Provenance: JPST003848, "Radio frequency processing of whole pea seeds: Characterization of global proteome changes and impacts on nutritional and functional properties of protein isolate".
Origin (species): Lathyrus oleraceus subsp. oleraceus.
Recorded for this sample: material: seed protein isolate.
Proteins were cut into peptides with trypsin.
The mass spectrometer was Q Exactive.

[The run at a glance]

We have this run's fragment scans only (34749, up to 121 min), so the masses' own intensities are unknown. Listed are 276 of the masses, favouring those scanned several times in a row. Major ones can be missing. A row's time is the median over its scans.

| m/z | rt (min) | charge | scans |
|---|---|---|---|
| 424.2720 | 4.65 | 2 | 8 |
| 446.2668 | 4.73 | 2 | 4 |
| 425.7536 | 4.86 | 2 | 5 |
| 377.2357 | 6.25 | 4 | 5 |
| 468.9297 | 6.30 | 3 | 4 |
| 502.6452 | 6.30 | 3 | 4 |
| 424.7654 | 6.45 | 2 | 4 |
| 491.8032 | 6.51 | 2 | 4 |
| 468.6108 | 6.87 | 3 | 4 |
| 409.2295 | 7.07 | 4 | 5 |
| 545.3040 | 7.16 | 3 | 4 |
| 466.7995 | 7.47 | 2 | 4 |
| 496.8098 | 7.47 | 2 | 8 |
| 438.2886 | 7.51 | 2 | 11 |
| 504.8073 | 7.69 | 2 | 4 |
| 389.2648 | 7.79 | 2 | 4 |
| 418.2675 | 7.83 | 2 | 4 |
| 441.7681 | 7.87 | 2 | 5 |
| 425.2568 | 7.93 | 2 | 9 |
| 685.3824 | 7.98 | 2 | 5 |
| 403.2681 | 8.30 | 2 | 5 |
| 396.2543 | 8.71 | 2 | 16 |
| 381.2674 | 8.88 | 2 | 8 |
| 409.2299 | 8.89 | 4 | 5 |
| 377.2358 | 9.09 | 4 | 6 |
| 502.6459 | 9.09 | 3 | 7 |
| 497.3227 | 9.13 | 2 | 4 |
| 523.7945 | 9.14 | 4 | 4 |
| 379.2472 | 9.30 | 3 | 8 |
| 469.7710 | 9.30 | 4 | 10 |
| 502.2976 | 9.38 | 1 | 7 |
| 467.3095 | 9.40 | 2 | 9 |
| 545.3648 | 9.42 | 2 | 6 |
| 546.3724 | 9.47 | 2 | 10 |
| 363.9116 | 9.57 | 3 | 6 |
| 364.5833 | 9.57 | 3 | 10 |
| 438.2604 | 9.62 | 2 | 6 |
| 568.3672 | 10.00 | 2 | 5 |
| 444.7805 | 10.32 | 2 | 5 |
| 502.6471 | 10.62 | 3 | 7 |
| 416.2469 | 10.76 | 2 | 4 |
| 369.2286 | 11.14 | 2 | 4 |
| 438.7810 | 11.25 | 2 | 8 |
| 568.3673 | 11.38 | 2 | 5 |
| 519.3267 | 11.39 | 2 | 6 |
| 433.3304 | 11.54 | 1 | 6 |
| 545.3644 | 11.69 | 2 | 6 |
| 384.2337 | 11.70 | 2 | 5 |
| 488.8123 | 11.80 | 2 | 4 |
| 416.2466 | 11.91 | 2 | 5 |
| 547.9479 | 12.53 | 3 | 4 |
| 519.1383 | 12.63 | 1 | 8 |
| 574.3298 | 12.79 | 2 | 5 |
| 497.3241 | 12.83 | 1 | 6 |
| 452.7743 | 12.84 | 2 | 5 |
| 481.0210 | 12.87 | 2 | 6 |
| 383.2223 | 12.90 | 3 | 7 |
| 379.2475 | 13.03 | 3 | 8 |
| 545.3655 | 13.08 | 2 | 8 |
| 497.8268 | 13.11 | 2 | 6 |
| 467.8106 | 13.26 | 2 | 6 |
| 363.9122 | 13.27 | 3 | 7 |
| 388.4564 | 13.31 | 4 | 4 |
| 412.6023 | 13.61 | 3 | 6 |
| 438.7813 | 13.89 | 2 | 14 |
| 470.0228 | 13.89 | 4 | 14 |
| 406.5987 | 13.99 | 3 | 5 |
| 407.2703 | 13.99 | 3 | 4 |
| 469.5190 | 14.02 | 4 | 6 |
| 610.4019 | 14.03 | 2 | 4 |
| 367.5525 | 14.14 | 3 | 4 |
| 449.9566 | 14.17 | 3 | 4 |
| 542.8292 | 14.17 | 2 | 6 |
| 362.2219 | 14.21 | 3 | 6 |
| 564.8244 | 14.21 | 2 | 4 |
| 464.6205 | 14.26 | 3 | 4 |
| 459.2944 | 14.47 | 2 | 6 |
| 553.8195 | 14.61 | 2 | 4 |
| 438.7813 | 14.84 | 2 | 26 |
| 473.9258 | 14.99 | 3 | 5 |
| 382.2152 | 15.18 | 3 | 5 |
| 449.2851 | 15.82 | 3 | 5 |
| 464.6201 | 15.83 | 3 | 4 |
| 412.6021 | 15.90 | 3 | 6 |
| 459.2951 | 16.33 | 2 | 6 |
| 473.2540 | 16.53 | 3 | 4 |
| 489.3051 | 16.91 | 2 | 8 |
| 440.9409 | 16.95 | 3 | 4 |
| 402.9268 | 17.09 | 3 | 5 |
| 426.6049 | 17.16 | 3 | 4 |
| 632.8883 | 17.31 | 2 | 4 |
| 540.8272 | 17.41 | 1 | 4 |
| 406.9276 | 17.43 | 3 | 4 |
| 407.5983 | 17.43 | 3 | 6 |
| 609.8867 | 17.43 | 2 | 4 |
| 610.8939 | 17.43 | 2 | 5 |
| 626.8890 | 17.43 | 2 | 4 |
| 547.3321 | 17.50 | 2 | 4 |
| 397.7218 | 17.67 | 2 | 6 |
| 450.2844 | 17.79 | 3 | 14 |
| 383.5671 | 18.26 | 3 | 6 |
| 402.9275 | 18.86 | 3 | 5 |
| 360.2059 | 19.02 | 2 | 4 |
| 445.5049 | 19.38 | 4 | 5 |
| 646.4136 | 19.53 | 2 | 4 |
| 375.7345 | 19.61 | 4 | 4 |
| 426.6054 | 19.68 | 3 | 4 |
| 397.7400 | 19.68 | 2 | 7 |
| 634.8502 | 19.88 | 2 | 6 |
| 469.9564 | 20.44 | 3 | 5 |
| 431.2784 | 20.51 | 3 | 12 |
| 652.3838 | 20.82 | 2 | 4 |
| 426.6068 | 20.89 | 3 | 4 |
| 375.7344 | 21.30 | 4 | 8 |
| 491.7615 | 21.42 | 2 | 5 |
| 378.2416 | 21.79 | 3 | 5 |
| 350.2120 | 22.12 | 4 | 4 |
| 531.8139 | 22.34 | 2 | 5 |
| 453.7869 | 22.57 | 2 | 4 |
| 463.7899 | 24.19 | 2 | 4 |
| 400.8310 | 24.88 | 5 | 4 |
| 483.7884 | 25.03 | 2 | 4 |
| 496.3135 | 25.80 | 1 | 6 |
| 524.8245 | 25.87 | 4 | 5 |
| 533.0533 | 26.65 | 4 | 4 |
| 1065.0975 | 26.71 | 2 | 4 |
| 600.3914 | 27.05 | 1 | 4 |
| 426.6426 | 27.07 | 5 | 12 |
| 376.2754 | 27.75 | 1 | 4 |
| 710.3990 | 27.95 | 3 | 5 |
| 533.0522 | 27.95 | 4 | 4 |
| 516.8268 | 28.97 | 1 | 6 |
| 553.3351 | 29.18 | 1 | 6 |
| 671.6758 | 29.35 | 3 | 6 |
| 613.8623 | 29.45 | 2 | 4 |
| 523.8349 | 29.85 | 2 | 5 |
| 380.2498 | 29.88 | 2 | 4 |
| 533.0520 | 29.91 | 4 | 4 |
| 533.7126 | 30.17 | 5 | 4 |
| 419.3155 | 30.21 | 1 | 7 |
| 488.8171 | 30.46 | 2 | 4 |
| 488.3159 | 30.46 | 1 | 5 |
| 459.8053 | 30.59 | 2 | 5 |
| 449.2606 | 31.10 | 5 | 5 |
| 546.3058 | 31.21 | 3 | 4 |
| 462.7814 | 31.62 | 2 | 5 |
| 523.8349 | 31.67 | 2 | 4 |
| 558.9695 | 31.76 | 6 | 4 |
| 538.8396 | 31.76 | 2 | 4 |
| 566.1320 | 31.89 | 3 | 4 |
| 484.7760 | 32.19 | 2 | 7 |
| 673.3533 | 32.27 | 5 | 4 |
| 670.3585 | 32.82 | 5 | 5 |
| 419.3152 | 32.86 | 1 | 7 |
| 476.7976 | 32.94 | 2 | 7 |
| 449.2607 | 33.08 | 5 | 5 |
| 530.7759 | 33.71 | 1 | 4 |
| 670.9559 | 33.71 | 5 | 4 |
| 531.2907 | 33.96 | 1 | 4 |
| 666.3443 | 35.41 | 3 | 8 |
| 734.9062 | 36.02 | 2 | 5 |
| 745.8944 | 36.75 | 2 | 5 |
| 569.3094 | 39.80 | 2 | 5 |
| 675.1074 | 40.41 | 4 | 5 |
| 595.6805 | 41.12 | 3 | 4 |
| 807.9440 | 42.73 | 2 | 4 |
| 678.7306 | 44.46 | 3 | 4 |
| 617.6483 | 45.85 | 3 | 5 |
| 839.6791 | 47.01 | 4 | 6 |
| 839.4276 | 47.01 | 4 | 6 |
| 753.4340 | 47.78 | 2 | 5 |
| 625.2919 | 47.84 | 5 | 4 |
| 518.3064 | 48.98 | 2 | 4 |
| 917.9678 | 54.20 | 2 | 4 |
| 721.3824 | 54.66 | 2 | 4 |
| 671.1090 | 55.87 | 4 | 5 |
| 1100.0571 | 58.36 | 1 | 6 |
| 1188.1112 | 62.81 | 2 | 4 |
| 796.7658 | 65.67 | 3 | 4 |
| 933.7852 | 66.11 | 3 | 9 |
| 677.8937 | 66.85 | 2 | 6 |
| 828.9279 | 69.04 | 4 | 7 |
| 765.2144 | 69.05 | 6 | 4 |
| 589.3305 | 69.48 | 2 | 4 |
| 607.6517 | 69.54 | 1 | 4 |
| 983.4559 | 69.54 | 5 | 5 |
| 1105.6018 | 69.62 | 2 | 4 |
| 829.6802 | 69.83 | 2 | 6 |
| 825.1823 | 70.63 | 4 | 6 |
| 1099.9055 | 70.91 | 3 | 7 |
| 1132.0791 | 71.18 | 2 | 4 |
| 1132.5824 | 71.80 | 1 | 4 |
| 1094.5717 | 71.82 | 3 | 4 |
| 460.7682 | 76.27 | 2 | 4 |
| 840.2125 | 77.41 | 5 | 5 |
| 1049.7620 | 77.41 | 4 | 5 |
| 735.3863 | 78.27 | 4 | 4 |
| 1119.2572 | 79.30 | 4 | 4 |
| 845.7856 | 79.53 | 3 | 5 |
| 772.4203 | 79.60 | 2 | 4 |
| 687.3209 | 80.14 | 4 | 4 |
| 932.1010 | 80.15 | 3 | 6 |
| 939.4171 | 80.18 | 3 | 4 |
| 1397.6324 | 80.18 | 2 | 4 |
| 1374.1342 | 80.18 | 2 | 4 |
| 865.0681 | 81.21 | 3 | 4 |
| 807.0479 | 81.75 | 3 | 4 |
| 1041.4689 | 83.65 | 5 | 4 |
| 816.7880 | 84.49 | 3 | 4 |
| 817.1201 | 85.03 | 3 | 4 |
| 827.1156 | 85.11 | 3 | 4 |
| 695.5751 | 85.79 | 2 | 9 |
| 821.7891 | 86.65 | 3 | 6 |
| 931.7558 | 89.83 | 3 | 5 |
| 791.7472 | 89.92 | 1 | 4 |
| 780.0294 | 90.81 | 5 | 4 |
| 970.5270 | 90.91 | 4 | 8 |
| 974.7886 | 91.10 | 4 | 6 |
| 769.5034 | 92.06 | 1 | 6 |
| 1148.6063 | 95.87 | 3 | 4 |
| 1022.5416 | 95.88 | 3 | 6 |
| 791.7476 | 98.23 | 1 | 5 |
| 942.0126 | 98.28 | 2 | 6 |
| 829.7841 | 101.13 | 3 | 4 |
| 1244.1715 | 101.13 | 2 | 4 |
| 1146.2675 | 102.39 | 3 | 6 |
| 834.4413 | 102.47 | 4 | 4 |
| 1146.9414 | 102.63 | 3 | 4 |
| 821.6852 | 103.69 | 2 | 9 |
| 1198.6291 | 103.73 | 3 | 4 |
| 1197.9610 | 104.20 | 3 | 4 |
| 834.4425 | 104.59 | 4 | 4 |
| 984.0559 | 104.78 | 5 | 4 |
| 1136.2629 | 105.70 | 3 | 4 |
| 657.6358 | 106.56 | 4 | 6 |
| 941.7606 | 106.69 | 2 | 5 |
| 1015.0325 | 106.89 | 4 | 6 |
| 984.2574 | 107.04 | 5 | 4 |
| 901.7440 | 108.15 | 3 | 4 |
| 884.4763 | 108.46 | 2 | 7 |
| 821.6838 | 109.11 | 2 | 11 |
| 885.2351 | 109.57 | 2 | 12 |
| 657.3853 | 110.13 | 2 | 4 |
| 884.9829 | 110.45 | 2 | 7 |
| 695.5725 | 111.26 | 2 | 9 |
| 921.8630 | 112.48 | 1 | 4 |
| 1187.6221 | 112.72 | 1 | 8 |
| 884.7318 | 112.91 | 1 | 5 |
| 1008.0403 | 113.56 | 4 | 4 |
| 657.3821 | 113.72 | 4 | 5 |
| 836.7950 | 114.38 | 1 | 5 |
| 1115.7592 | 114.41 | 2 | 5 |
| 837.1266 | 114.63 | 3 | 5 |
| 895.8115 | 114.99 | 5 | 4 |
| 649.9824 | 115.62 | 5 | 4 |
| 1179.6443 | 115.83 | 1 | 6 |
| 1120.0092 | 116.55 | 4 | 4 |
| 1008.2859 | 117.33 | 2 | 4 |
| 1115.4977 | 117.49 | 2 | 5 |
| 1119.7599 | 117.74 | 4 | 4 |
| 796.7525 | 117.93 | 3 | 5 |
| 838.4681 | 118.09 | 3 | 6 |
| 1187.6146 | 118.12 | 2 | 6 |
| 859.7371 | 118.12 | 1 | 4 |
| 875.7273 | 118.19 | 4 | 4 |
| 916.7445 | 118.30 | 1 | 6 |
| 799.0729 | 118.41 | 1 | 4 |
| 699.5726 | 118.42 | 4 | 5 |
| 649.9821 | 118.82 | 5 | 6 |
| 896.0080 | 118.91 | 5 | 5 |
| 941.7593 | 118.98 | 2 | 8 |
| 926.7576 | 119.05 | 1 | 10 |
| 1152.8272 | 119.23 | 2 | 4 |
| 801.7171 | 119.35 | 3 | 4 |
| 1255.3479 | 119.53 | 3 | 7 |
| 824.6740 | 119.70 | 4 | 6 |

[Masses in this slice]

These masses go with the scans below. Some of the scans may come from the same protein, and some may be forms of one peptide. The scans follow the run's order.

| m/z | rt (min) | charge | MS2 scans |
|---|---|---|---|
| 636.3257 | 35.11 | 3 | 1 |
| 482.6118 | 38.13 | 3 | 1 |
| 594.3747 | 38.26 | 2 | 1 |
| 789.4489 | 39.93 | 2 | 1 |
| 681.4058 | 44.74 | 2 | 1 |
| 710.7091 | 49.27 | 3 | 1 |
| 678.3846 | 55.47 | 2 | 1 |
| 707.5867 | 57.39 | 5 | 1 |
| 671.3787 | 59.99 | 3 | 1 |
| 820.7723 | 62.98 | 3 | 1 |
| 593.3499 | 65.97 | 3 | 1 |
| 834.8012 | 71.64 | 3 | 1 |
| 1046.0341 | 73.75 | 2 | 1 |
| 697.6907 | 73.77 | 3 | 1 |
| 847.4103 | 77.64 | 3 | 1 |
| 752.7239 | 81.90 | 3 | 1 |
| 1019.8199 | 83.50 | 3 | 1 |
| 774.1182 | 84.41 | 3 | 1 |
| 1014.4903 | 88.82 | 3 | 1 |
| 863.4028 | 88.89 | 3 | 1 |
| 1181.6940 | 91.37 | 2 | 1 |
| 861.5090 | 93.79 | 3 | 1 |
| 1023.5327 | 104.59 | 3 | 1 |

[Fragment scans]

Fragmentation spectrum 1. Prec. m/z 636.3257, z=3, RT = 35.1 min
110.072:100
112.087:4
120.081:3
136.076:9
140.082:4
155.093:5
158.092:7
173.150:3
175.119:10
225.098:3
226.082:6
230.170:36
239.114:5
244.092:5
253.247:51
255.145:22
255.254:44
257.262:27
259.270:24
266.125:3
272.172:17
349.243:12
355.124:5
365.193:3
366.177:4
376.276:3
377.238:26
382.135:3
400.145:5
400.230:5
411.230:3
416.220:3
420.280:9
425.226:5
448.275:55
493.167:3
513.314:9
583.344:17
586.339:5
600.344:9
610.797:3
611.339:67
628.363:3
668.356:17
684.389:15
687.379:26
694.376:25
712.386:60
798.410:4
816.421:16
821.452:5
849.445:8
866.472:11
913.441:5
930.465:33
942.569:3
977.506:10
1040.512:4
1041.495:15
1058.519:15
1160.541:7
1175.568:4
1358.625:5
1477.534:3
Best candidate: (tmt)-FAYTHQNESSLQPR
Conf.: 99%
Ions assigned: 110.072 (H immonium), 611.339 (b3), 712.386 (b4), 448.275 (b2), 230.170 (tag ion), 930.465 (y8), 377.238 (b1), 687.379 (y6), 694.376 (b4-H2O), 255.145 (y2-NH3), 272.172 (y2), 583.344 (a3), 816.421 (y7), 1041.495 (y9-NH3), 684.389 (a4), 1058.519 (y9), 349.243 (a1), 175.119 (y1), 977.506 (b6), 420.280 (a2), 136.076 (Y immonium), 600.344 (y5), 513.314 (y4), 849.445 (b5), 158.092 (y1-NH3), 226.082 (int(NE-H2O)), 239.114 (int(TH)), 400.230 (y3), 821.452 (a5), 425.226 (b5^2), 244.092 (int(NE)), 913.441 (y8-NH3), 1040.512 (y9-H2O), 798.410 (y7-H2O), 112.087 (R-NH3 immonium), 266.125 (int(HQ)), 120.081 (F immonium), 610.797 (b8^2), 416.220 (b5-H2O^2)

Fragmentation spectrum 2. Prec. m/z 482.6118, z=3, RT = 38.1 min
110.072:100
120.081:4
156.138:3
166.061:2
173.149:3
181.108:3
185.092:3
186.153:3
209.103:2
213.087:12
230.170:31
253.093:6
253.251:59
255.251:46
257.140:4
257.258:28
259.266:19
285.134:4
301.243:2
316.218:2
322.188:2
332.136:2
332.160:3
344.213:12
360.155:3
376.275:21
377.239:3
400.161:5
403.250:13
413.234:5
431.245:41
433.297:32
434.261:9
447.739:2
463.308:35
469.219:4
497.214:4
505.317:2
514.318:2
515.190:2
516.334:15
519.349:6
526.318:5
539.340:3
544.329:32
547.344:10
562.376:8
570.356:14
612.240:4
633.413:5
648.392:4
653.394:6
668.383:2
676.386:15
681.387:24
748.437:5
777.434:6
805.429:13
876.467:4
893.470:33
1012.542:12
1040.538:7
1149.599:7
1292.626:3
Best candidate: (tmt)-FGLEEAHGK(tmt)
Conf.: 99%
Ions assigned: 110.072 (H immonium), 433.297 (y2), 230.170 (tag ion), 376.275 (y1), 676.386 (b4), 570.356 (y3), 805.429 (b5), 547.344 (b3), 434.261 (b2), 777.434 (a5), 519.349 (a3), 648.392 (a4), 120.081 (F immonium), 876.467 (b6), 377.239 (b1)
Probably mixed in: (tmt)-NSIHPDFHDAVSK(tmt)/4 at m/z 482.01, with 431.245 (b2), 463.308 (y2), 544.329 (b3), 562.376 (y3), 633.413 (y4), 681.387 (b4), 748.437 (y5), 893.470 (b6), 1040.538 (b7), 1292.626 (b9)

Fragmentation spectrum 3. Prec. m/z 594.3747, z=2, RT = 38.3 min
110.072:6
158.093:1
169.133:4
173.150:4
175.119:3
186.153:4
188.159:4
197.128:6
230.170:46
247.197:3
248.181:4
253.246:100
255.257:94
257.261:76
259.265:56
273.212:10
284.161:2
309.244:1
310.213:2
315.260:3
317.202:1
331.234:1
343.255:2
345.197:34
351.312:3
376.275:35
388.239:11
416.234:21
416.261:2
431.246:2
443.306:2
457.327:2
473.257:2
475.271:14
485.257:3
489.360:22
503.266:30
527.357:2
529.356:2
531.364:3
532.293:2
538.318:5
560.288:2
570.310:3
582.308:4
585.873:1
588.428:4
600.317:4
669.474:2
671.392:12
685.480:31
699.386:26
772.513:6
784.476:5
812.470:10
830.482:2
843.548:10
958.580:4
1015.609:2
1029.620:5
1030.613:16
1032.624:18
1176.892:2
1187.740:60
Best candidate: (tmt)-DASPVIK(tmt)
Conf.: 99%
Ions assigned: 1187.740 (precursor), 230.170 (tag ion), 376.275 (y1), 345.197 (b1), 685.480 (y4), 503.266 (b3), 699.386 (b5), 489.360 (y2), 416.234 (b2), 475.271 (a3), 671.392 (a5), 388.239 (a2), 843.548 (y6), 812.470 (b6), 772.513 (y5), 784.476 (a6), 600.317 (b4), 588.428 (y3), 582.308 (b4-H2O), 485.257 (b3-H2O), 310.213 (int(PVI)), 284.161 (int(SPV)), 317.202 (a1)

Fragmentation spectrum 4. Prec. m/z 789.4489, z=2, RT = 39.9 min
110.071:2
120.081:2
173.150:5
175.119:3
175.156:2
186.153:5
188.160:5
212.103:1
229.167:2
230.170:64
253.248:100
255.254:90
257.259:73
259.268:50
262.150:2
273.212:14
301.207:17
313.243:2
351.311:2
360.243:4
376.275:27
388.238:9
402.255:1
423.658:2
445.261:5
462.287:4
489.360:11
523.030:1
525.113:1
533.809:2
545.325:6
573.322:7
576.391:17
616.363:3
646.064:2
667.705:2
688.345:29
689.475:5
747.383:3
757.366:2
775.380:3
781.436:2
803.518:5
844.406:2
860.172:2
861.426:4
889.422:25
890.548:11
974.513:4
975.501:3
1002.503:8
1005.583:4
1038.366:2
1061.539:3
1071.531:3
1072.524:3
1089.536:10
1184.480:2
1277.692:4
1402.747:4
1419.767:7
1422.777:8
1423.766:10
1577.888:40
Best candidate: (tmt)-ASGQDSNLSLK(tmt)
Conf.: 99%
Ions assigned: 230.170 (tag ion), 1577.888 (precursor), 688.345 (b5), 376.275 (y1), 889.422 (b7), 576.391 (y3), 301.207 (b1), 273.212 (a1), 489.360 (y2), 890.548 (y6), 1089.536 (b9), 388.238 (b2), 1002.503 (b8), 573.322 (b4), 545.325 (a4), 445.261 (b3), 803.518 (y5), 689.475 (y4), 360.243 (a2), 861.426 (a7), 974.513 (a8), 1277.692 (y10), 1005.583 (y7), 775.380 (b6), 1061.539 (a9), 1071.531 (b9-H2O), 747.383 (a6), 757.366 (b6-H2O)

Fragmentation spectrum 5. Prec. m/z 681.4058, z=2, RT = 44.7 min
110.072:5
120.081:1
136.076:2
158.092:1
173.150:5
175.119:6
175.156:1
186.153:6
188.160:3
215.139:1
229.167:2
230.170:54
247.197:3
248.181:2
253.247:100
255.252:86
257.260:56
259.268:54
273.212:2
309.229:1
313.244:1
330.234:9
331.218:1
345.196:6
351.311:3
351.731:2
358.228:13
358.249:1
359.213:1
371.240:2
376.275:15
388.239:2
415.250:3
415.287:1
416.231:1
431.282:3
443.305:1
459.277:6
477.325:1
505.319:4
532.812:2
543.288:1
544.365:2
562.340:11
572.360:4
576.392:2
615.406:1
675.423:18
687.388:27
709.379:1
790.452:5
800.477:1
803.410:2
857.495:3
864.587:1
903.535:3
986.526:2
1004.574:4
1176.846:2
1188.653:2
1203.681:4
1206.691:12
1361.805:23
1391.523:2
Best candidate: (tmt)-QTLDLGEK(tmt)
Conf.: 99%
Ions assigned: 230.170 (tag ion), 687.388 (b4), 1361.805 (precursor), 675.423 (y4), 376.275 (y1), 358.228 (b1), 562.340 (y3), 330.234 (a1), 459.277 (b2), 790.452 (y5), 1004.574 (y7), 572.360 (b3), 505.319 (y2), 903.535 (y6), 857.495 (b6), 431.282 (a2), 544.365 (a3), 800.477 (b5)

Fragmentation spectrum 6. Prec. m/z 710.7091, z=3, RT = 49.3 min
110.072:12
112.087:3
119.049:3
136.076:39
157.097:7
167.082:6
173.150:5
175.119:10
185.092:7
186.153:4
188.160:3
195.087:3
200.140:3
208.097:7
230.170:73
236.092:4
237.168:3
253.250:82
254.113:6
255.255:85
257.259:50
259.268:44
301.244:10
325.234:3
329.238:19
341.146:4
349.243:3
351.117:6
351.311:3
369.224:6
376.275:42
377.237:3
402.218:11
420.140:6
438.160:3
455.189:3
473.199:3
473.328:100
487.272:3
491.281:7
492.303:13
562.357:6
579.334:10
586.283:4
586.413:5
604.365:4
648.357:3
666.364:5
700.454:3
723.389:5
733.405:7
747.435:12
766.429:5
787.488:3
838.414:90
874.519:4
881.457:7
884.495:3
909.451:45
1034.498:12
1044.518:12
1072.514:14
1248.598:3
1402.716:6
Best candidate: (tmt)-VYSSGDAYPSSSNLPK(tmt)
Conf.: 99%
Ions assigned: 473.328 (y2), 838.414 (b6), 230.170 (tag ion), 909.451 (b7), 376.275 (y1), 136.076 (Y immonium), 329.238 (b1), 1072.514 (b8), 492.303 (b2), 1044.518 (a8), 579.334 (b3), 301.244 (a1), 157.097 (int(PS-CO)), 881.457 (a7), 185.092 (int(PS)), 167.082 (int(PS-H2O)), 666.364 (b4), 723.389 (b5), 586.413 (y3), 874.519 (y6), 586.283 (int(PSSSNL)), 237.168 (y2^2), 700.454 (y4), 787.488 (y5), 648.357 (b4-H2O), 473.199 (int(PSSSN))

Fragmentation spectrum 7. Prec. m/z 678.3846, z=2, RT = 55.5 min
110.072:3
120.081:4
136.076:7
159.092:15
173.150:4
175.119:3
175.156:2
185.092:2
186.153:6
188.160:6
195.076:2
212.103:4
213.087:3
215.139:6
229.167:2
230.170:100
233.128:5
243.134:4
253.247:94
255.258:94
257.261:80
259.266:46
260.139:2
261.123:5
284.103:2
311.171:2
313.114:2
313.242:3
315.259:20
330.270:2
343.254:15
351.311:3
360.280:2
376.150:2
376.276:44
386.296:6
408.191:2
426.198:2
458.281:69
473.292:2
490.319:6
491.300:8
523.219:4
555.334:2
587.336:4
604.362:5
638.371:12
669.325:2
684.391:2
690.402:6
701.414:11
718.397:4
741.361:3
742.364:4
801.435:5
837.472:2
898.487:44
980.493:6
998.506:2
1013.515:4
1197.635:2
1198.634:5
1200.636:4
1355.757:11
Best candidate: (tmt)-IDPYFDK(tmt)
Conf.: 99%
Ions assigned: 230.170 (tag ion), 458.281 (b2), 376.276 (y1), 898.487 (y5), 315.259 (a1), 343.254 (b1), 638.371 (y3), 1355.757 (precursor), 491.300 (y2), 136.076 (Y immonium), 690.402 (a4), 980.493 (b6), 801.435 (y4), 120.081 (F immonium), 718.397 (b4), 523.219 (int(DPYF)), 1013.515 (y6), 555.334 (b3), 376.150 (int(DPY)), 473.292 (y2-H2O), 408.191 (int(PYF))

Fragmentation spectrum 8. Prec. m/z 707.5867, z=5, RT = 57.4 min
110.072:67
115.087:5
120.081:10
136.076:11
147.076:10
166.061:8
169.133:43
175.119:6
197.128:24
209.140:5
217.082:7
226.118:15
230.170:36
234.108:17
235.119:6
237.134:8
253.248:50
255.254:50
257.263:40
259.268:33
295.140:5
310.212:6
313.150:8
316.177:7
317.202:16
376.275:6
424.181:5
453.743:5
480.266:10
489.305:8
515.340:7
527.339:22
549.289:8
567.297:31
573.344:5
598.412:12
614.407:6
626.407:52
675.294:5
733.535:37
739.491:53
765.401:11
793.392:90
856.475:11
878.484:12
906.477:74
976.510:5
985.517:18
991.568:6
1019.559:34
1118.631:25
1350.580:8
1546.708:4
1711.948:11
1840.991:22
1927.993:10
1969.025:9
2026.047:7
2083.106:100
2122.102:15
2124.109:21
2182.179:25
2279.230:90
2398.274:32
Best candidate: (tmt)-SYSPELIVHPVLEESYNVRDEDK(tmt)K(tmt)
Conf.: 99%
Ions assigned: 2083.106 (y13), 793.392 (b5), 2279.230 (y15), 906.477 (b6), 110.072 (H immonium), 169.133 (int(PV-CO)), 733.535 (y2), 230.170 (tag ion), 1019.559 (b7), 2398.274 (y16-H2O), 567.297 (b3), 2182.179 (y14), 1118.631 (b8), 197.128 (int(PV)), 1840.991 (y11), 985.517 (y12^2), 317.202 (b1), 878.484 (a6), 1711.948 (y10), 765.401 (a5), 856.475 (y10^2), 136.076 (Y immonium), 480.266 (b2), 237.134 (int(VH)), 549.289 (b3-H2O), 489.305 (y4^2), 217.082 (int(ES)), 310.212 (int(PVL)), 376.275 (y1), 991.568 (a7), 235.119 (int(HP)), 209.140 (int(VH-CO)), 976.510 (y12-H2O^2)

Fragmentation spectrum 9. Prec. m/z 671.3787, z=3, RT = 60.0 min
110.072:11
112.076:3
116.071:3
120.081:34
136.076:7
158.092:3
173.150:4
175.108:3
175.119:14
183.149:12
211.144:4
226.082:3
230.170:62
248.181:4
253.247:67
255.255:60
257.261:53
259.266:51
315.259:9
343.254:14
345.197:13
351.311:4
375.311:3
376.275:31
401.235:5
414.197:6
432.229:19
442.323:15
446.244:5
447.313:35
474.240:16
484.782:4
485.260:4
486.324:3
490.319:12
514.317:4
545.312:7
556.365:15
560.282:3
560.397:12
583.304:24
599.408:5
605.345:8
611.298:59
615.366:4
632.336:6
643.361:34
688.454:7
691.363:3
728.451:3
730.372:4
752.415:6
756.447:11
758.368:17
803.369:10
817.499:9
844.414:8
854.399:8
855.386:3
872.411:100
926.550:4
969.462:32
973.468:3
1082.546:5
Best candidate: (tmt)-DEHFNPLLEQIAK(tmt)
Conf.: 99%
Ions assigned: 872.411 (b5), 230.170 (tag ion), 611.298 (b3), 447.313 (y2), 120.081 (F immonium), 969.462 (b6), 376.275 (y1), 583.304 (a3), 758.368 (b4), 474.240 (b2), 345.197 (b1), 183.149 (int(PL-CO)), 560.397 (y3), 110.072 (H immonium), 817.499 (y5), 854.399 (b5-H2O), 844.414 (a5), 688.454 (y4), 446.244 (a2), 1082.546 (b7), 211.144 (int(PL)), 730.372 (a4), 855.386 (b5-NH3)

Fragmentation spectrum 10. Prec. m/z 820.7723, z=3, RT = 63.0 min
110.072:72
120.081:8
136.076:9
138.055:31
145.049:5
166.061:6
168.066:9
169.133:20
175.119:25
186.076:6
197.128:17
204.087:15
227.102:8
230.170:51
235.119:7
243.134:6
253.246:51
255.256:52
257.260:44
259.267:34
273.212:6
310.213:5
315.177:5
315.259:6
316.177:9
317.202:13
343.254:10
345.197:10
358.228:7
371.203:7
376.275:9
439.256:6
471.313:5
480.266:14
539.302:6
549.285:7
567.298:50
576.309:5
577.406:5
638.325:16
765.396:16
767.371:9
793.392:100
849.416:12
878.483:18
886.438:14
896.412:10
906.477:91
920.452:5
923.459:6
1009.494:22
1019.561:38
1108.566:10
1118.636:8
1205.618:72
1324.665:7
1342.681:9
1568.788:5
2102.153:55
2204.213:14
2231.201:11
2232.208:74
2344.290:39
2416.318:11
Against scan 8, the neutral mass is about 1073.60 Da lighter. Shared peaks include scan 8's b1, b2, b3, b5, b6, b7 and b8. Moved by the same mass: that scan's y11 to 767.371 (y6 here), y13 to 1009.494 (y8 here), y14 to 1108.566 (y9 here), y15 to 1205.618 (y10 here).
Best candidate: (tmt)-SYSPELIVHPVLEESYNVR
Conf.: 99%
Ions assigned: 793.392 (b5), 906.477 (b6), 110.072 (H immonium), 1205.618 (y10), 230.170 (tag ion), 567.298 (b3), 1019.561 (b7), 175.119 (y1), 1009.494 (y8), 169.133 (int(PV-CO)), 878.483 (a6), 197.128 (int(PV)), 638.325 (y5), 765.396 (a5), 480.266 (b2), 317.202 (b1), 896.412 (y7), 1108.566 (y9), 136.076 (Y immonium), 1342.681 (y11), 767.371 (y6), 1118.636 (b8), 227.102 (int(PE)), 549.285 (b3-H2O), 371.203 (y3-NH3), 235.119 (int(HP)), 1324.665 (y11-H2O), 539.302 (a3), 439.256 (int(PVLE)), 243.134 (int(EL)), 310.213 (int(PVL))

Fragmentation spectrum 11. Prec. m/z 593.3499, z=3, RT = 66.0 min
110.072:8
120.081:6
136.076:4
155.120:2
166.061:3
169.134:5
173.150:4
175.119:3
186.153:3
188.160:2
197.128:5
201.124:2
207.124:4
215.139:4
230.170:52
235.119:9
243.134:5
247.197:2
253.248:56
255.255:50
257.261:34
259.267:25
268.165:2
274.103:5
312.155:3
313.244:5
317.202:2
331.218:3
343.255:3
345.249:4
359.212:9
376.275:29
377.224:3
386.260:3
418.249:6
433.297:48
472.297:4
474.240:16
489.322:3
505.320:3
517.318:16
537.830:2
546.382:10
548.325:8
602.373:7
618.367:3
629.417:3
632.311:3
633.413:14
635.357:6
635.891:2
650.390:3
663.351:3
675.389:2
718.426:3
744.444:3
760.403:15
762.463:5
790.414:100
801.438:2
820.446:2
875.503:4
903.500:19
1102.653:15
Best candidate: (tmt)-STVTGDIIESLGK(tmt)
Conf.: 99%
Ions assigned: 790.414 (b6), 230.170 (tag ion), 433.297 (y2), 376.275 (y1), 903.500 (b7), 517.318 (b3), 633.413 (y4), 546.382 (y3), 418.249 (b2), 762.463 (y5), 274.103 (int(TGD)), 875.503 (a7), 744.444 (y5-H2O), 618.367 (b4), 489.322 (a3), 675.389 (b5), 317.202 (b1)

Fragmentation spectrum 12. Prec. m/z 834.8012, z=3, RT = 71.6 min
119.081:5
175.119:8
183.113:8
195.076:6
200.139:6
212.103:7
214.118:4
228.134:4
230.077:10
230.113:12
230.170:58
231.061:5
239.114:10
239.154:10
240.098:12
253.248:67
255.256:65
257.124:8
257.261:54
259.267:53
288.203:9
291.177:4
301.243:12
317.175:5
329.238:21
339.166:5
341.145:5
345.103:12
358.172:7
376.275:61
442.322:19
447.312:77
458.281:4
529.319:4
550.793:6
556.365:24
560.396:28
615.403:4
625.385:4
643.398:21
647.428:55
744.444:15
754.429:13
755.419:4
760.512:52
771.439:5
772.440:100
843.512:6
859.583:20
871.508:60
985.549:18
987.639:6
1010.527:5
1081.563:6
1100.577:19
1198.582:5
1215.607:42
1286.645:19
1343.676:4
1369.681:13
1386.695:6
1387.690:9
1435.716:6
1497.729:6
Best candidate: (tmt)-VLNSEVNDDATQQVLSLAK(tmt)
Conf.: 99%
Ions assigned: 772.440 (b5), 447.312 (y2), 376.275 (y1), 871.508 (b6), 230.170 (tag ion), 647.428 (y4), 760.512 (y5), 1215.607 (b9), 560.396 (y3), 556.365 (b3), 329.238 (b1), 643.398 (b4), 859.583 (y6), 442.322 (b2), 1100.577 (b8), 1286.645 (b10), 985.549 (b7), 744.444 (a5), 1369.681 (b11-H2O), 754.429 (b5-H2O), 230.113 (int(TQ)), 345.103 (int(NDD)), 301.243 (a1), 230.077 (int(ND)), 1387.690 (b11), 257.124 (int(QQ)), 212.103 (int(TQ-H2O)), 358.172 (int(TQQ)), 200.139 (int(LN-CO)), 1497.729 (b12-H2O), 843.512 (a6), 987.639 (y7), 1198.582 (b9-NH3), 231.061 (int(DD)), 228.134 (int(LN)), 755.419 (b5-NH3), 214.118 (int(VN)), 615.403 (a4), 625.385 (b4-H2O)

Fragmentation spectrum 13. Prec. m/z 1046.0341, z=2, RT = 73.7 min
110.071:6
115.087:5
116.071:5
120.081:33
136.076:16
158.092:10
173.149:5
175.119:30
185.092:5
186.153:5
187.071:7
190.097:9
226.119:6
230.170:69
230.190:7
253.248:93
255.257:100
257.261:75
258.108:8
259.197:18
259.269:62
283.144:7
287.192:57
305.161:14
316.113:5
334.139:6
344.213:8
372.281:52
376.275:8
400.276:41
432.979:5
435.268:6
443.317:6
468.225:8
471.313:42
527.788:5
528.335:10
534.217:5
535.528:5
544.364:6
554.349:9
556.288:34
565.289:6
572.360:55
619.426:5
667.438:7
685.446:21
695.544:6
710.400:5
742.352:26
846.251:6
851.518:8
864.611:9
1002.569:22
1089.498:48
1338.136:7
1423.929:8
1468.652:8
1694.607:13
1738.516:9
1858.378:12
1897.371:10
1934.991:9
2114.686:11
Best candidate: (tmt)-GIATITTDAFEGEAYFR
Conf.: 99%
Ions assigned: 230.170 (tag ion), 287.192 (b1), 572.360 (b4), 372.281 (a2), 1089.498 (y9), 471.313 (b3), 400.276 (b2), 556.288 (y4), 120.081 (F immonium), 175.119 (y1), 742.352 (y6), 1002.569 (b8), 685.446 (b5), 259.197 (a1), 136.076 (Y immonium), 305.161 (y2-NH3), 158.092 (y1-NH3), 554.349 (b4-H2O), 468.225 (y3-NH3), 258.108 (int(GEA)), 667.438 (b5-H2O), 187.071 (int(DA)), 443.317 (a3), 544.364 (a4), 334.139 (int(DAF)), 316.113 (int(EGE))

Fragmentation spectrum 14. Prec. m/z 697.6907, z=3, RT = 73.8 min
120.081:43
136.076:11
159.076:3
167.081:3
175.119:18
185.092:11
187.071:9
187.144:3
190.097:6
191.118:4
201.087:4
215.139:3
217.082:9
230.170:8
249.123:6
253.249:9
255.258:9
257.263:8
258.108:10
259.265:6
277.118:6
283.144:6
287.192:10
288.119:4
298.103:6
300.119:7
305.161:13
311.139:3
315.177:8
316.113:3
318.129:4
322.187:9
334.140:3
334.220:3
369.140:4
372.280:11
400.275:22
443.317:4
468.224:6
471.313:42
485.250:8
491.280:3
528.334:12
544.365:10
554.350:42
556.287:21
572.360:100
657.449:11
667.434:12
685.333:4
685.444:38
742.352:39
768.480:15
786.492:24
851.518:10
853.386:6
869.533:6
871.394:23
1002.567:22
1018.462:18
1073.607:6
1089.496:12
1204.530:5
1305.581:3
The same neutral mass as scan 13, at another charge and at about the same time. Recurring here: scan 13's b3, b4, b5, b8, y1, y4, y6 and y9.
Best candidate: (tmt)-GIATITTDAFEGEAYFR
Conf.: 99%
Ions assigned: 572.360 (b4), 120.081 (F immonium), 471.313 (b3), 554.350 (b4-H2O), 742.352 (y6), 685.444 (b5), 786.492 (b6), 871.394 (y7), 400.275 (b2), 1002.567 (b8), 556.287 (y4), 1018.462 (y8), 175.119 (y1), 768.480 (b6-H2O), 305.161 (y2-NH3), 1089.496 (y9), 667.434 (b5-H2O), 372.280 (a2), 657.449 (a5), 136.076 (Y immonium), 544.365 (a4), 258.108 (int(GEA)), 287.192 (b1), 217.082 (int(TD)), 322.187 (y2), 187.071 (int(DA)), 485.250 (y3), 230.170 (tag ion), 300.119 (int(TTD-H2O)), 468.224 (y3-NH3), 277.118 (int(FE)), 853.386 (y7-H2O), 869.533 (b7-H2O), 249.123 (int(FE-CO)), 298.103 (int(EGE-H2O)), 283.144 (int(YF-CO)), 1073.607 (b9), 1204.530 (y10), 685.333 (y5), 318.129 (int(TTD)), 443.317 (a3), 201.087 (int(EA)), 288.119 (int(TDA)), 311.139 (int(YF)), 334.140 (int(DAF)), 215.139 (int(TI)), 159.076 (int(DA-CO)), 1305.581 (y11), 316.113 (int(EGE)), 187.144 (int(TI-CO))

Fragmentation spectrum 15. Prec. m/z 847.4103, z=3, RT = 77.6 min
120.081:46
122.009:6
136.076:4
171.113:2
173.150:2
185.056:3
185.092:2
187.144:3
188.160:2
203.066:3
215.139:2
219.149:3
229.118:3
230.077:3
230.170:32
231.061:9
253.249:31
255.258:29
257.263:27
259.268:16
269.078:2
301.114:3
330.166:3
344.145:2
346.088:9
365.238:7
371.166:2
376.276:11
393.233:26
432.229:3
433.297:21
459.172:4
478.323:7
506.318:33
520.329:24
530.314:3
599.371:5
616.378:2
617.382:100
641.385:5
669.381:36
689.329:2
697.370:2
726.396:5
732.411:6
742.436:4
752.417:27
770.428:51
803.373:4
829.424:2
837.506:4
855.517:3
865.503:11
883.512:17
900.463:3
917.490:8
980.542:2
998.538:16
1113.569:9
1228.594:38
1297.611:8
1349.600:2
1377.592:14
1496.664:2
Best candidate: [+229.1629]-YIYTIDDDC[+45.9877]FVANDPSGK[+229.1629]
Conf.: 90%
Ions assigned: 617.382 (y4), 770.428 (b4), 120.081 (F immonium), 1228.594 (b8), 669.381 (b3), 506.318 (b2), 230.170 (tag ion), 752.417 (b4-H2O), 393.233 (b1), 520.329 (y3), 433.297 (y2), 883.512 (b5), 998.538 (b6), 1377.592 (b9), 865.503 (b5-H2O), 376.276 (y1), 1113.569 (b7), 346.088 (int(DDD)), 231.061 (int(DD)), 917.490 (y7), 365.238 (a1), 478.323 (a2), 732.411 (y5), 641.385 (a3), 599.371 (y4-H2O), 742.436 (a4), 459.172 (int(IDDD)), 136.076 (Y immonium), 855.517 (a5), 900.463 (y7-NH3), 330.166 (int(TID)), 187.144 (int(TI-CO)), 203.066 (int(DD-CO)), 229.118 (int(ID)), 301.114 (int(AND)), 230.077 (int(ND)), 171.113 (int(VA)), 829.424 (y6-NH3), 215.139 (int(TI)), 185.092 (int(PS)), 344.145 (int(IDD)), 1349.600 (a9)

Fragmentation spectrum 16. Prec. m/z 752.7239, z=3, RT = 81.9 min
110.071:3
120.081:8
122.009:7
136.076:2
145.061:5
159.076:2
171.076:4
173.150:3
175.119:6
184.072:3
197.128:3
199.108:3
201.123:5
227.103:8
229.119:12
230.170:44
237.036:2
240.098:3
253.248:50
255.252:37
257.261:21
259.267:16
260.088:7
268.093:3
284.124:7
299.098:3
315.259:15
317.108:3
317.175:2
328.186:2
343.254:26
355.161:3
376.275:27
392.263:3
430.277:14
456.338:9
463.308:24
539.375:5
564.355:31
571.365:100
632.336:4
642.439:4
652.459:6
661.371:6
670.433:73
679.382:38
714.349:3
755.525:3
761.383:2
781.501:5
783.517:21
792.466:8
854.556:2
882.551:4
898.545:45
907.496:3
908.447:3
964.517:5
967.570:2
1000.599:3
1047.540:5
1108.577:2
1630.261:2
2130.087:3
Best candidate: [+229.1629]-ILDVIDC[+45.9877]TGSGDIDTSK[+229.1629]
Conf.: 90%
Ions assigned: 571.365 (b3), 670.433 (b4), 898.545 (b6), 230.170 (tag ion), 679.382 (y4), 564.355 (y3), 376.275 (y1), 343.254 (b1), 463.308 (y2), 783.517 (b5), 315.259 (a1), 229.119 (int(LD)), 456.338 (b2), 792.466 (y5), 260.088 (int(SGD)), 661.371 (y4-H2O), 964.517 (y7), 145.061 (int(GS)), 201.123 (int(LD-CO)), 1047.540 (b7), 642.439 (a4), 907.496 (y6), 755.525 (a5), 317.108 (int(GSGD)), 328.186 (int(LDV)), 1108.577 (y9), 159.076 (int(TG))

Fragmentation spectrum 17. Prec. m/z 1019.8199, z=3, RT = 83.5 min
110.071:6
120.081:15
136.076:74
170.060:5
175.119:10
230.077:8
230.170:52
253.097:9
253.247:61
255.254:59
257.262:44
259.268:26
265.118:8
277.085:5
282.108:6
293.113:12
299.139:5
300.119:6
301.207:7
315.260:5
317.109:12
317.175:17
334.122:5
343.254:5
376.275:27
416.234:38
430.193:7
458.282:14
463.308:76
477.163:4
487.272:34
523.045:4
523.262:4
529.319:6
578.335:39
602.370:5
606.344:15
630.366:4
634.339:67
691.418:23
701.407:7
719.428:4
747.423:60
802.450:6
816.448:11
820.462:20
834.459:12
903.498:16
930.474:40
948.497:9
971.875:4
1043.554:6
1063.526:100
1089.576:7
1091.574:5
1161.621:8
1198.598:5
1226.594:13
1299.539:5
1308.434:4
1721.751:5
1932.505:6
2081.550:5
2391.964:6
Best candidate: (tmt)-ADAFLSNDYYESDIAWM(ox)ELDSK(tmt)
Conf.: 99%
Ions assigned: 1063.526 (b8), 463.308 (y2), 136.076 (Y immonium), 634.339 (b4), 747.423 (b5), 230.170 (tag ion), 578.335 (y3), 416.234 (b2), 487.272 (b3), 376.275 (y1), 691.418 (y4), 820.462 (y5), 903.498 (y6-CH4SO), 606.344 (a4), 120.081 (F immonium), 1226.594 (b9), 317.109 (int(SND)), 834.459 (b6), 293.113 (int(YE)), 816.448 (b6-H2O), 948.497 (b7), 230.077 (int(ND)), 265.118 (int(YE-CO)), 1089.576 (y7-CH4SO), 301.207 (b1), 430.193 (int(LSND)), 802.450 (y5-H2O), 1198.598 (a9), 277.085 (int(M(ox)E)), 334.122 (int(WM(ox))), 719.428 (a5)

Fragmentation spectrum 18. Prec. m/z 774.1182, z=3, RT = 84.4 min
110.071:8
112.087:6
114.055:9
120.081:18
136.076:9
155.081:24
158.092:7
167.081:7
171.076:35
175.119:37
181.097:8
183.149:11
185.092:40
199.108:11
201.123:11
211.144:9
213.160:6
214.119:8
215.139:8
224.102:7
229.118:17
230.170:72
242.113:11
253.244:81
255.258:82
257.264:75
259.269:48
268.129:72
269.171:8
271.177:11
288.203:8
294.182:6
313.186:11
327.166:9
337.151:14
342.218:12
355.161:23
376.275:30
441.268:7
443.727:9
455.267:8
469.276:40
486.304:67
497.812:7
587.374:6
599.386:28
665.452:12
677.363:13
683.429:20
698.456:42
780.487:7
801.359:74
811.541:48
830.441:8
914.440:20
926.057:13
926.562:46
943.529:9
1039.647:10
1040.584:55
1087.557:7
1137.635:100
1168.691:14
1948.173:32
Best candidate: (ac)-TAASPPLK(tmt)DELDIVIPTIR
Conf.: 99%
Ions assigned: 230.170 (tag ion), 268.129 (b3-H2O), 486.304 (y4), 811.541 (y7), 926.562 (y8), 698.456 (y6), 469.276 (y4-NH3), 175.119 (y1), 1948.173 (y15), 599.386 (y5), 355.161 (b4-H2O), 683.429 (int(PLK(tmt)D)), 1168.691 (y10), 926.057 (y14^2), 665.452 (int(PPLK(tmt))), 271.177 (y2-NH3), 1039.647 (y9), 327.166 (int(AASP)), 288.203 (y2), 455.267 (y8-NH3^2), 158.092 (y1-NH3), 441.268 (int(LDIV)), 112.087 (R-NH3 immonium)

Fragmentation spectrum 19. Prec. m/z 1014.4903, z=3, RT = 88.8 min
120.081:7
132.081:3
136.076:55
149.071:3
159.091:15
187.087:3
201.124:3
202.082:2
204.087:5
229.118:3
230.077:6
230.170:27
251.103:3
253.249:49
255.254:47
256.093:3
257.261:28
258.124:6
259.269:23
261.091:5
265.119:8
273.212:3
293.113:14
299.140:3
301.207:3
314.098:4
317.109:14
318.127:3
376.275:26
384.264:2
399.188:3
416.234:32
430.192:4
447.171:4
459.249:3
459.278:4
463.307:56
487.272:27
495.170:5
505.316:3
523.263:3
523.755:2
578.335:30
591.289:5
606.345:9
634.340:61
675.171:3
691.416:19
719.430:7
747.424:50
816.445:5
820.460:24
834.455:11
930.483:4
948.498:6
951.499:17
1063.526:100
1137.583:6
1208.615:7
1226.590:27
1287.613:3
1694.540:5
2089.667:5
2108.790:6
Compared with scan 17, this peptide measures about 15.99 Da lighter. The peaks in common include that scan's b7, b8, b9, y1, y2, y3, y4 and y5.
Best candidate: (tmt)-ADAFLSNDYYESDIAWMELDSK(tmt)
Conf.: 99%
Ions assigned: 1063.526 (b8), 634.340 (b4), 463.307 (y2), 136.076 (Y immonium), 747.424 (b5), 416.234 (b2), 578.335 (y3), 1226.590 (b9), 230.170 (tag ion), 487.272 (b3), 376.275 (y1), 820.460 (y5), 691.416 (y4), 951.499 (y6), 159.091 (W immonium), 293.113 (int(YE)), 317.109 (int(SND)), 834.455 (b6), 606.345 (a4), 265.119 (int(YE-CO)), 1208.615 (y8), 120.081 (F immonium), 719.430 (a5), 258.124 (int(AW)), 1137.583 (y7), 948.498 (b7), 230.077 (int(ND)), 816.445 (b6-H2O), 495.170 (int(YESD)), 261.091 (int(ME)), 430.192 (int(LSND)), 930.483 (b7-H2O), 447.171 (int(WME)), 459.278 (a3), 301.207 (b1), 273.212 (a1), 318.127 (int(WM)), 201.124 (int(LS)), 229.118 (int(DI)), 202.082 (int(SN))

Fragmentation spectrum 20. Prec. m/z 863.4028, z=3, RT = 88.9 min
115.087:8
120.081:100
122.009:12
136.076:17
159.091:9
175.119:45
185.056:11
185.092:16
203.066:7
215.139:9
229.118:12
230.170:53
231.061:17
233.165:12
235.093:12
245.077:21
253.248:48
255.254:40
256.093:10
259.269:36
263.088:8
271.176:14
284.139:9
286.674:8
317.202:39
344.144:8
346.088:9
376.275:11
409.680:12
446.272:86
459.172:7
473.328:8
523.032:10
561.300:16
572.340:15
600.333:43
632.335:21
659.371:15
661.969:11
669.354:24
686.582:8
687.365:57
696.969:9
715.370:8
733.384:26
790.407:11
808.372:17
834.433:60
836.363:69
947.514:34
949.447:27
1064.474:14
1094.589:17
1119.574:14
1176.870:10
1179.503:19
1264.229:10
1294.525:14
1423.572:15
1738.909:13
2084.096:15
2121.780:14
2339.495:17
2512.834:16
Best candidate: [+229.1629]-SPWSC[+45.9877]LDDDEAFLTTADSAIR
Conf.: 90%
Ions assigned: 120.081 (F immonium), 446.272 (y4), 836.363 (b5), 834.433 (y8), 687.365 (b4), 230.170 (tag ion), 175.119 (y1), 600.333 (b3), 317.202 (b1), 947.514 (y9), 949.447 (b6), 733.384 (y7), 669.354 (b4-H2O), 632.335 (y6), 245.077 (int(DE)), 1179.503 (b8), 1094.589 (y10), 808.372 (a5), 231.061 (int(DD)), 561.300 (y5), 572.340 (a3), 659.371 (a4), 1423.572 (b10), 1294.525 (b9), 1064.474 (b7), 271.176 (y2-NH3), 229.118 (int(LD)), 235.093 (int(C[+45.9877]L-CO)), 185.056 (int(DS-H2O)), 159.091 (W immonium), 346.088 (int(DDD)), 215.139 (int(LT)), 284.139 (int(PW)), 715.370 (y7-H2O), 344.144 (int(LDD)), 263.088 (int(C[+45.9877]L)), 203.066 (int(DS)), 459.172 (int(LDDD))

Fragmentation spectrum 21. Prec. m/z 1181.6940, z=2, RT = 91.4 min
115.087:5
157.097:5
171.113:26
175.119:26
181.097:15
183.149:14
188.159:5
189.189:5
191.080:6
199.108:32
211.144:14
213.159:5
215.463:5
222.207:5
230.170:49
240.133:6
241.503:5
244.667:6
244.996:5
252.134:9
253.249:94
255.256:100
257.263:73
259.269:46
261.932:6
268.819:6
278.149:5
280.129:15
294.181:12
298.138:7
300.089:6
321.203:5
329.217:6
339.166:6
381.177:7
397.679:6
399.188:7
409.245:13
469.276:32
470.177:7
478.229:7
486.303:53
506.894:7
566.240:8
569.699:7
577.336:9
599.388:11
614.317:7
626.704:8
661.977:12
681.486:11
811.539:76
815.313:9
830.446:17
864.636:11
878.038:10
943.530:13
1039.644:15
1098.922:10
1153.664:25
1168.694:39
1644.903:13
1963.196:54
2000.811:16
Best candidate: (ac)-ASPTPLLK(tmt)DELDIVIPTIR
Conf.: 90%
Ions assigned: 811.539 (y7), 486.303 (y4), 230.170 (tag ion), 1168.694 (y10), 469.276 (y4-NH3), 175.119 (y1), 1039.644 (y9), 280.129 (b3-H2O), 409.245 (int(PTPL)), 599.388 (y5), 681.486 (int(PLLK(tmt))), 478.229 (b5-H2O), 399.188 (b4), 381.177 (b4-H2O), 298.138 (b3)

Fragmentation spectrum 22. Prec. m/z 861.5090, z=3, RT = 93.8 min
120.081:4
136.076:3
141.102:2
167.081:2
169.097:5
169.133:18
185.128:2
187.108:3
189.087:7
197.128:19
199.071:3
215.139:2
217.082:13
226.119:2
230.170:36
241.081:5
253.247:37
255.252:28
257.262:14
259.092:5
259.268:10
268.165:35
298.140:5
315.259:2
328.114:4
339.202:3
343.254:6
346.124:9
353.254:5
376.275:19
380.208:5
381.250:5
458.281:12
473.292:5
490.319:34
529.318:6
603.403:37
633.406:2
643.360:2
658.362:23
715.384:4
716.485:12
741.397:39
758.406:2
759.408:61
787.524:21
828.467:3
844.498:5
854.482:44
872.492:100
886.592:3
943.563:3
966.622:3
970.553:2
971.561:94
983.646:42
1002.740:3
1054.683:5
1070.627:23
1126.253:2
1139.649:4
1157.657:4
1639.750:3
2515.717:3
Best candidate: (tmt)-IDAETLVVSEELAPVAILNK(tmt)
Conf.: 99%
Ions assigned: 872.492 (b6), 971.561 (b7), 759.408 (b5), 854.482 (b6-H2O), 983.646 (y7), 741.397 (b5-H2O), 603.403 (y3), 230.170 (tag ion), 268.165 (int(APV)), 490.319 (y2), 658.362 (b4), 1070.627 (b8), 787.524 (y5), 376.275 (y1), 197.128 (int(PV)), 169.133 (int(PV-CO)), 217.082 (int(SE)), 458.281 (b2), 716.485 (y4), 346.124 (int(SEE)), 189.087 (int(SE-CO)), 529.318 (b3), 343.254 (b1), 844.498 (a6), 241.081 (int(EE-H2O)), 381.250 (int(LAPV)), 169.097 (int(AP)), 1054.683 (y8), 473.292 (y2-NH3), 259.092 (int(EE)), 1157.657 (b9), 328.114 (int(SEE-H2O)), 1139.649 (b9-H2O), 199.071 (int(SE-H2O)), 339.202 (int(APVA)), 886.592 (y6), 187.108 (int(VS)), 966.622 (y7-NH3), 943.563 (a7), 215.139 (int(TL)), 185.128 (int(LA)), 141.102 (int(AP-CO)), 315.259 (a1)

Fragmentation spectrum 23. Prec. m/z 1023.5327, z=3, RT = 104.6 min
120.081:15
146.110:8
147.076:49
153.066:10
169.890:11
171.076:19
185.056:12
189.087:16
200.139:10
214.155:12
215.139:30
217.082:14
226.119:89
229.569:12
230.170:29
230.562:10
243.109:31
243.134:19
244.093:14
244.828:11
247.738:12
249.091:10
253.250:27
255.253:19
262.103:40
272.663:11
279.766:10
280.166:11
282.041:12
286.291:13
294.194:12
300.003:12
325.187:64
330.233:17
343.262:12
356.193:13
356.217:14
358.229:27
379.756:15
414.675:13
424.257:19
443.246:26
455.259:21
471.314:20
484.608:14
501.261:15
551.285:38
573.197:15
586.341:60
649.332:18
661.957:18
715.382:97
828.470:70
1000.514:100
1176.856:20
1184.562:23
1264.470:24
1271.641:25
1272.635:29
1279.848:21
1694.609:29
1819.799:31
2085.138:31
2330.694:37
Best candidate: (tmt)-QLDELGDTSTLAEPQVVNQLIELADQ
Conf.: 90%
Ions assigned: 1000.514 (b7), 715.382 (b4), 828.470 (b5), 325.187 (int(PQV)), 586.341 (b3), 147.076 (y1), 262.103 (y2), 230.170 (tag ion), 1272.635 (b10-H2O+i), 358.229 (b1), 1271.641 (b10-H2O), 455.259 (int(VNQL)), 471.314 (b2), 424.257 (int(PQVV)), 330.233 (a1), 244.093 (y2-H2O), 356.217 (int(LIE)), 356.193 (int(NQL))

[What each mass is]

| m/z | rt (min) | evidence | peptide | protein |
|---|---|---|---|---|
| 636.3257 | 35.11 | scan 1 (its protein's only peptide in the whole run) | (tmt)-FAYTHQNESSLQPR | DUF3700 domain-containing protein (A0A9D4X958) (rests on one peptide) |
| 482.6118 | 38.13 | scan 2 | (tmt)-FGLEEAHGK(tmt) | Nudix hydrolase 3 (A0A9D4X8K8) |
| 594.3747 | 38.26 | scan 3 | (tmt)-DASPVIK(tmt) | ATP-dependent (S)-NAD(P)H-hydrate dehydratase (A0A9D5H090) |
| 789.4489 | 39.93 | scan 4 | (tmt)-ASGQDSNLSLK(tmt) | ATP-dependent (S)-NAD(P)H-hydrate dehydratase (A0A9D5H090) |
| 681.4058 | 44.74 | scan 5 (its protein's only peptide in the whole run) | (tmt)-QTLDLGEK(tmt) | Selenium-binding protein 2 (A0A9D5AFY2) (rests on one peptide) |
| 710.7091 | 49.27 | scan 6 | (tmt)-VYSSGDAYPSSSNLPK(tmt) | tripeptidyl-peptidase II (A0A9D5BIU3) |
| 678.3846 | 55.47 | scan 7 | (tmt)-IDPYFDK(tmt) | UDP-arabinopyranose mutase (A0A9D4Y4X1) |
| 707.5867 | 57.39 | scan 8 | (tmt)-SYSPELIVHPVLEESYNVRDEDK(tmt)K(tmt) | ATP-dependent (S)-NAD(P)H-hydrate dehydratase (A0A9D5H090) |
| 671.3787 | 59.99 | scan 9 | (tmt)-DEHFNPLLEQIAK(tmt) | GOLD domain-containing protein (A0A9D4Y8P1) |
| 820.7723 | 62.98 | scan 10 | (tmt)-SYSPELIVHPVLEESYNVR | ATP-dependent (S)-NAD(P)H-hydrate dehydratase (A0A9D5H090) |
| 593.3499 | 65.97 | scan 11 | (tmt)-STVTGDIIESLGK(tmt) | ATP-dependent (S)-NAD(P)H-hydrate dehydratase (A0A9D5H090) |
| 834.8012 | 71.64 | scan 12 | (tmt)-VLNSEVNDDATQQVLSLAK(tmt) | ATP-dependent (S)-NAD(P)H-hydrate dehydratase (A0A9D5H090) |
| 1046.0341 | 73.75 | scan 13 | (tmt)-GIATITTDAFEGEAYFR | PI206 |
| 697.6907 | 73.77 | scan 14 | (tmt)-GIATITTDAFEGEAYFR | PI206 |
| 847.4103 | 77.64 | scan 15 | [+229.1629]-YIYTIDDDC[+45.9877]FVANDPSGK[+229.1629] | UDP-arabinopyranose mutase (A0A9D4Y4X1) |
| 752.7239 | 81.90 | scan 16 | [+229.1629]-ILDVIDC[+45.9877]TGSGDIDTSK[+229.1629] | tripeptidyl-peptidase II (A0A9D5BIU3) |
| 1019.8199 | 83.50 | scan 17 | (tmt)-ADAFLSNDYYESDIAWM(ox)ELDSK(tmt) | Nudix hydrolase 3 (A0A9D4X8K8) |
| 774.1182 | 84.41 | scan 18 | (ac)-TAASPPLK(tmt)DELDIVIPTIR | a variant or close relative of UDP-arabinopyranose mutase (A0A9D4Y4X1) |
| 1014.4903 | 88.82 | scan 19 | (tmt)-ADAFLSNDYYESDIAWMELDSK(tmt) | Nudix hydrolase 3 (A0A9D4X8K8) |
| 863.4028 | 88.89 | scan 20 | [+229.1629]-SPWSC[+45.9877]LDDDEAFLTTADSAIR | Nudix hydrolase 3 (A0A9D4X8K8) |
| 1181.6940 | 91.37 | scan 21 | (ac)-ASPTPLLK(tmt)DELDIVIPTIR | UDP-arabinopyranose mutase (A0A9D4Y4X1) |
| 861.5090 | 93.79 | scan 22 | (tmt)-IDAETLVVSEELAPVAILNK(tmt) | tripeptidyl-peptidase II (A0A9D5BIU3) |
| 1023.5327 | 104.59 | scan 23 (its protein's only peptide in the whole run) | (tmt)-QLDELGDTSTLAEPQVVNQLIELADQ | acetate--CoA ligase (A0A9D4Y095) (rests on one peptide) |

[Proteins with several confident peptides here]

- Scans 2, 17, 19 and 20: 3 peptides of Nudix hydrolase 3 (KIW84_040839, A0A9D4X8K8). These scans cover residues 296-316, 442-463 and 685-693 of its 788 residues.
- Scans 3, 4, 8, 10, 11 and 12: 6 peptides of ATP-dependent (S)-NAD(P)H-hydrate dehydratase (KIW84_014939, A0A9D5H090). These scans cover residues 118-148, 237-255, 313-323 and 351-363 of its 376 residues.
- Scans 6, 16 and 22: 3 peptides of tripeptidyl-peptidase II (KIW84_012936, A0A9D5BIU3). These scans cover residues 112-128, 840-859 and 934-949 of its 1338 residues.
- Scans 7, 15, 18 and 21: 4 peptides of UDP-arabinopyranose mutase (KIW84_036192, A0A9D4Y4X1) or of its close relatives.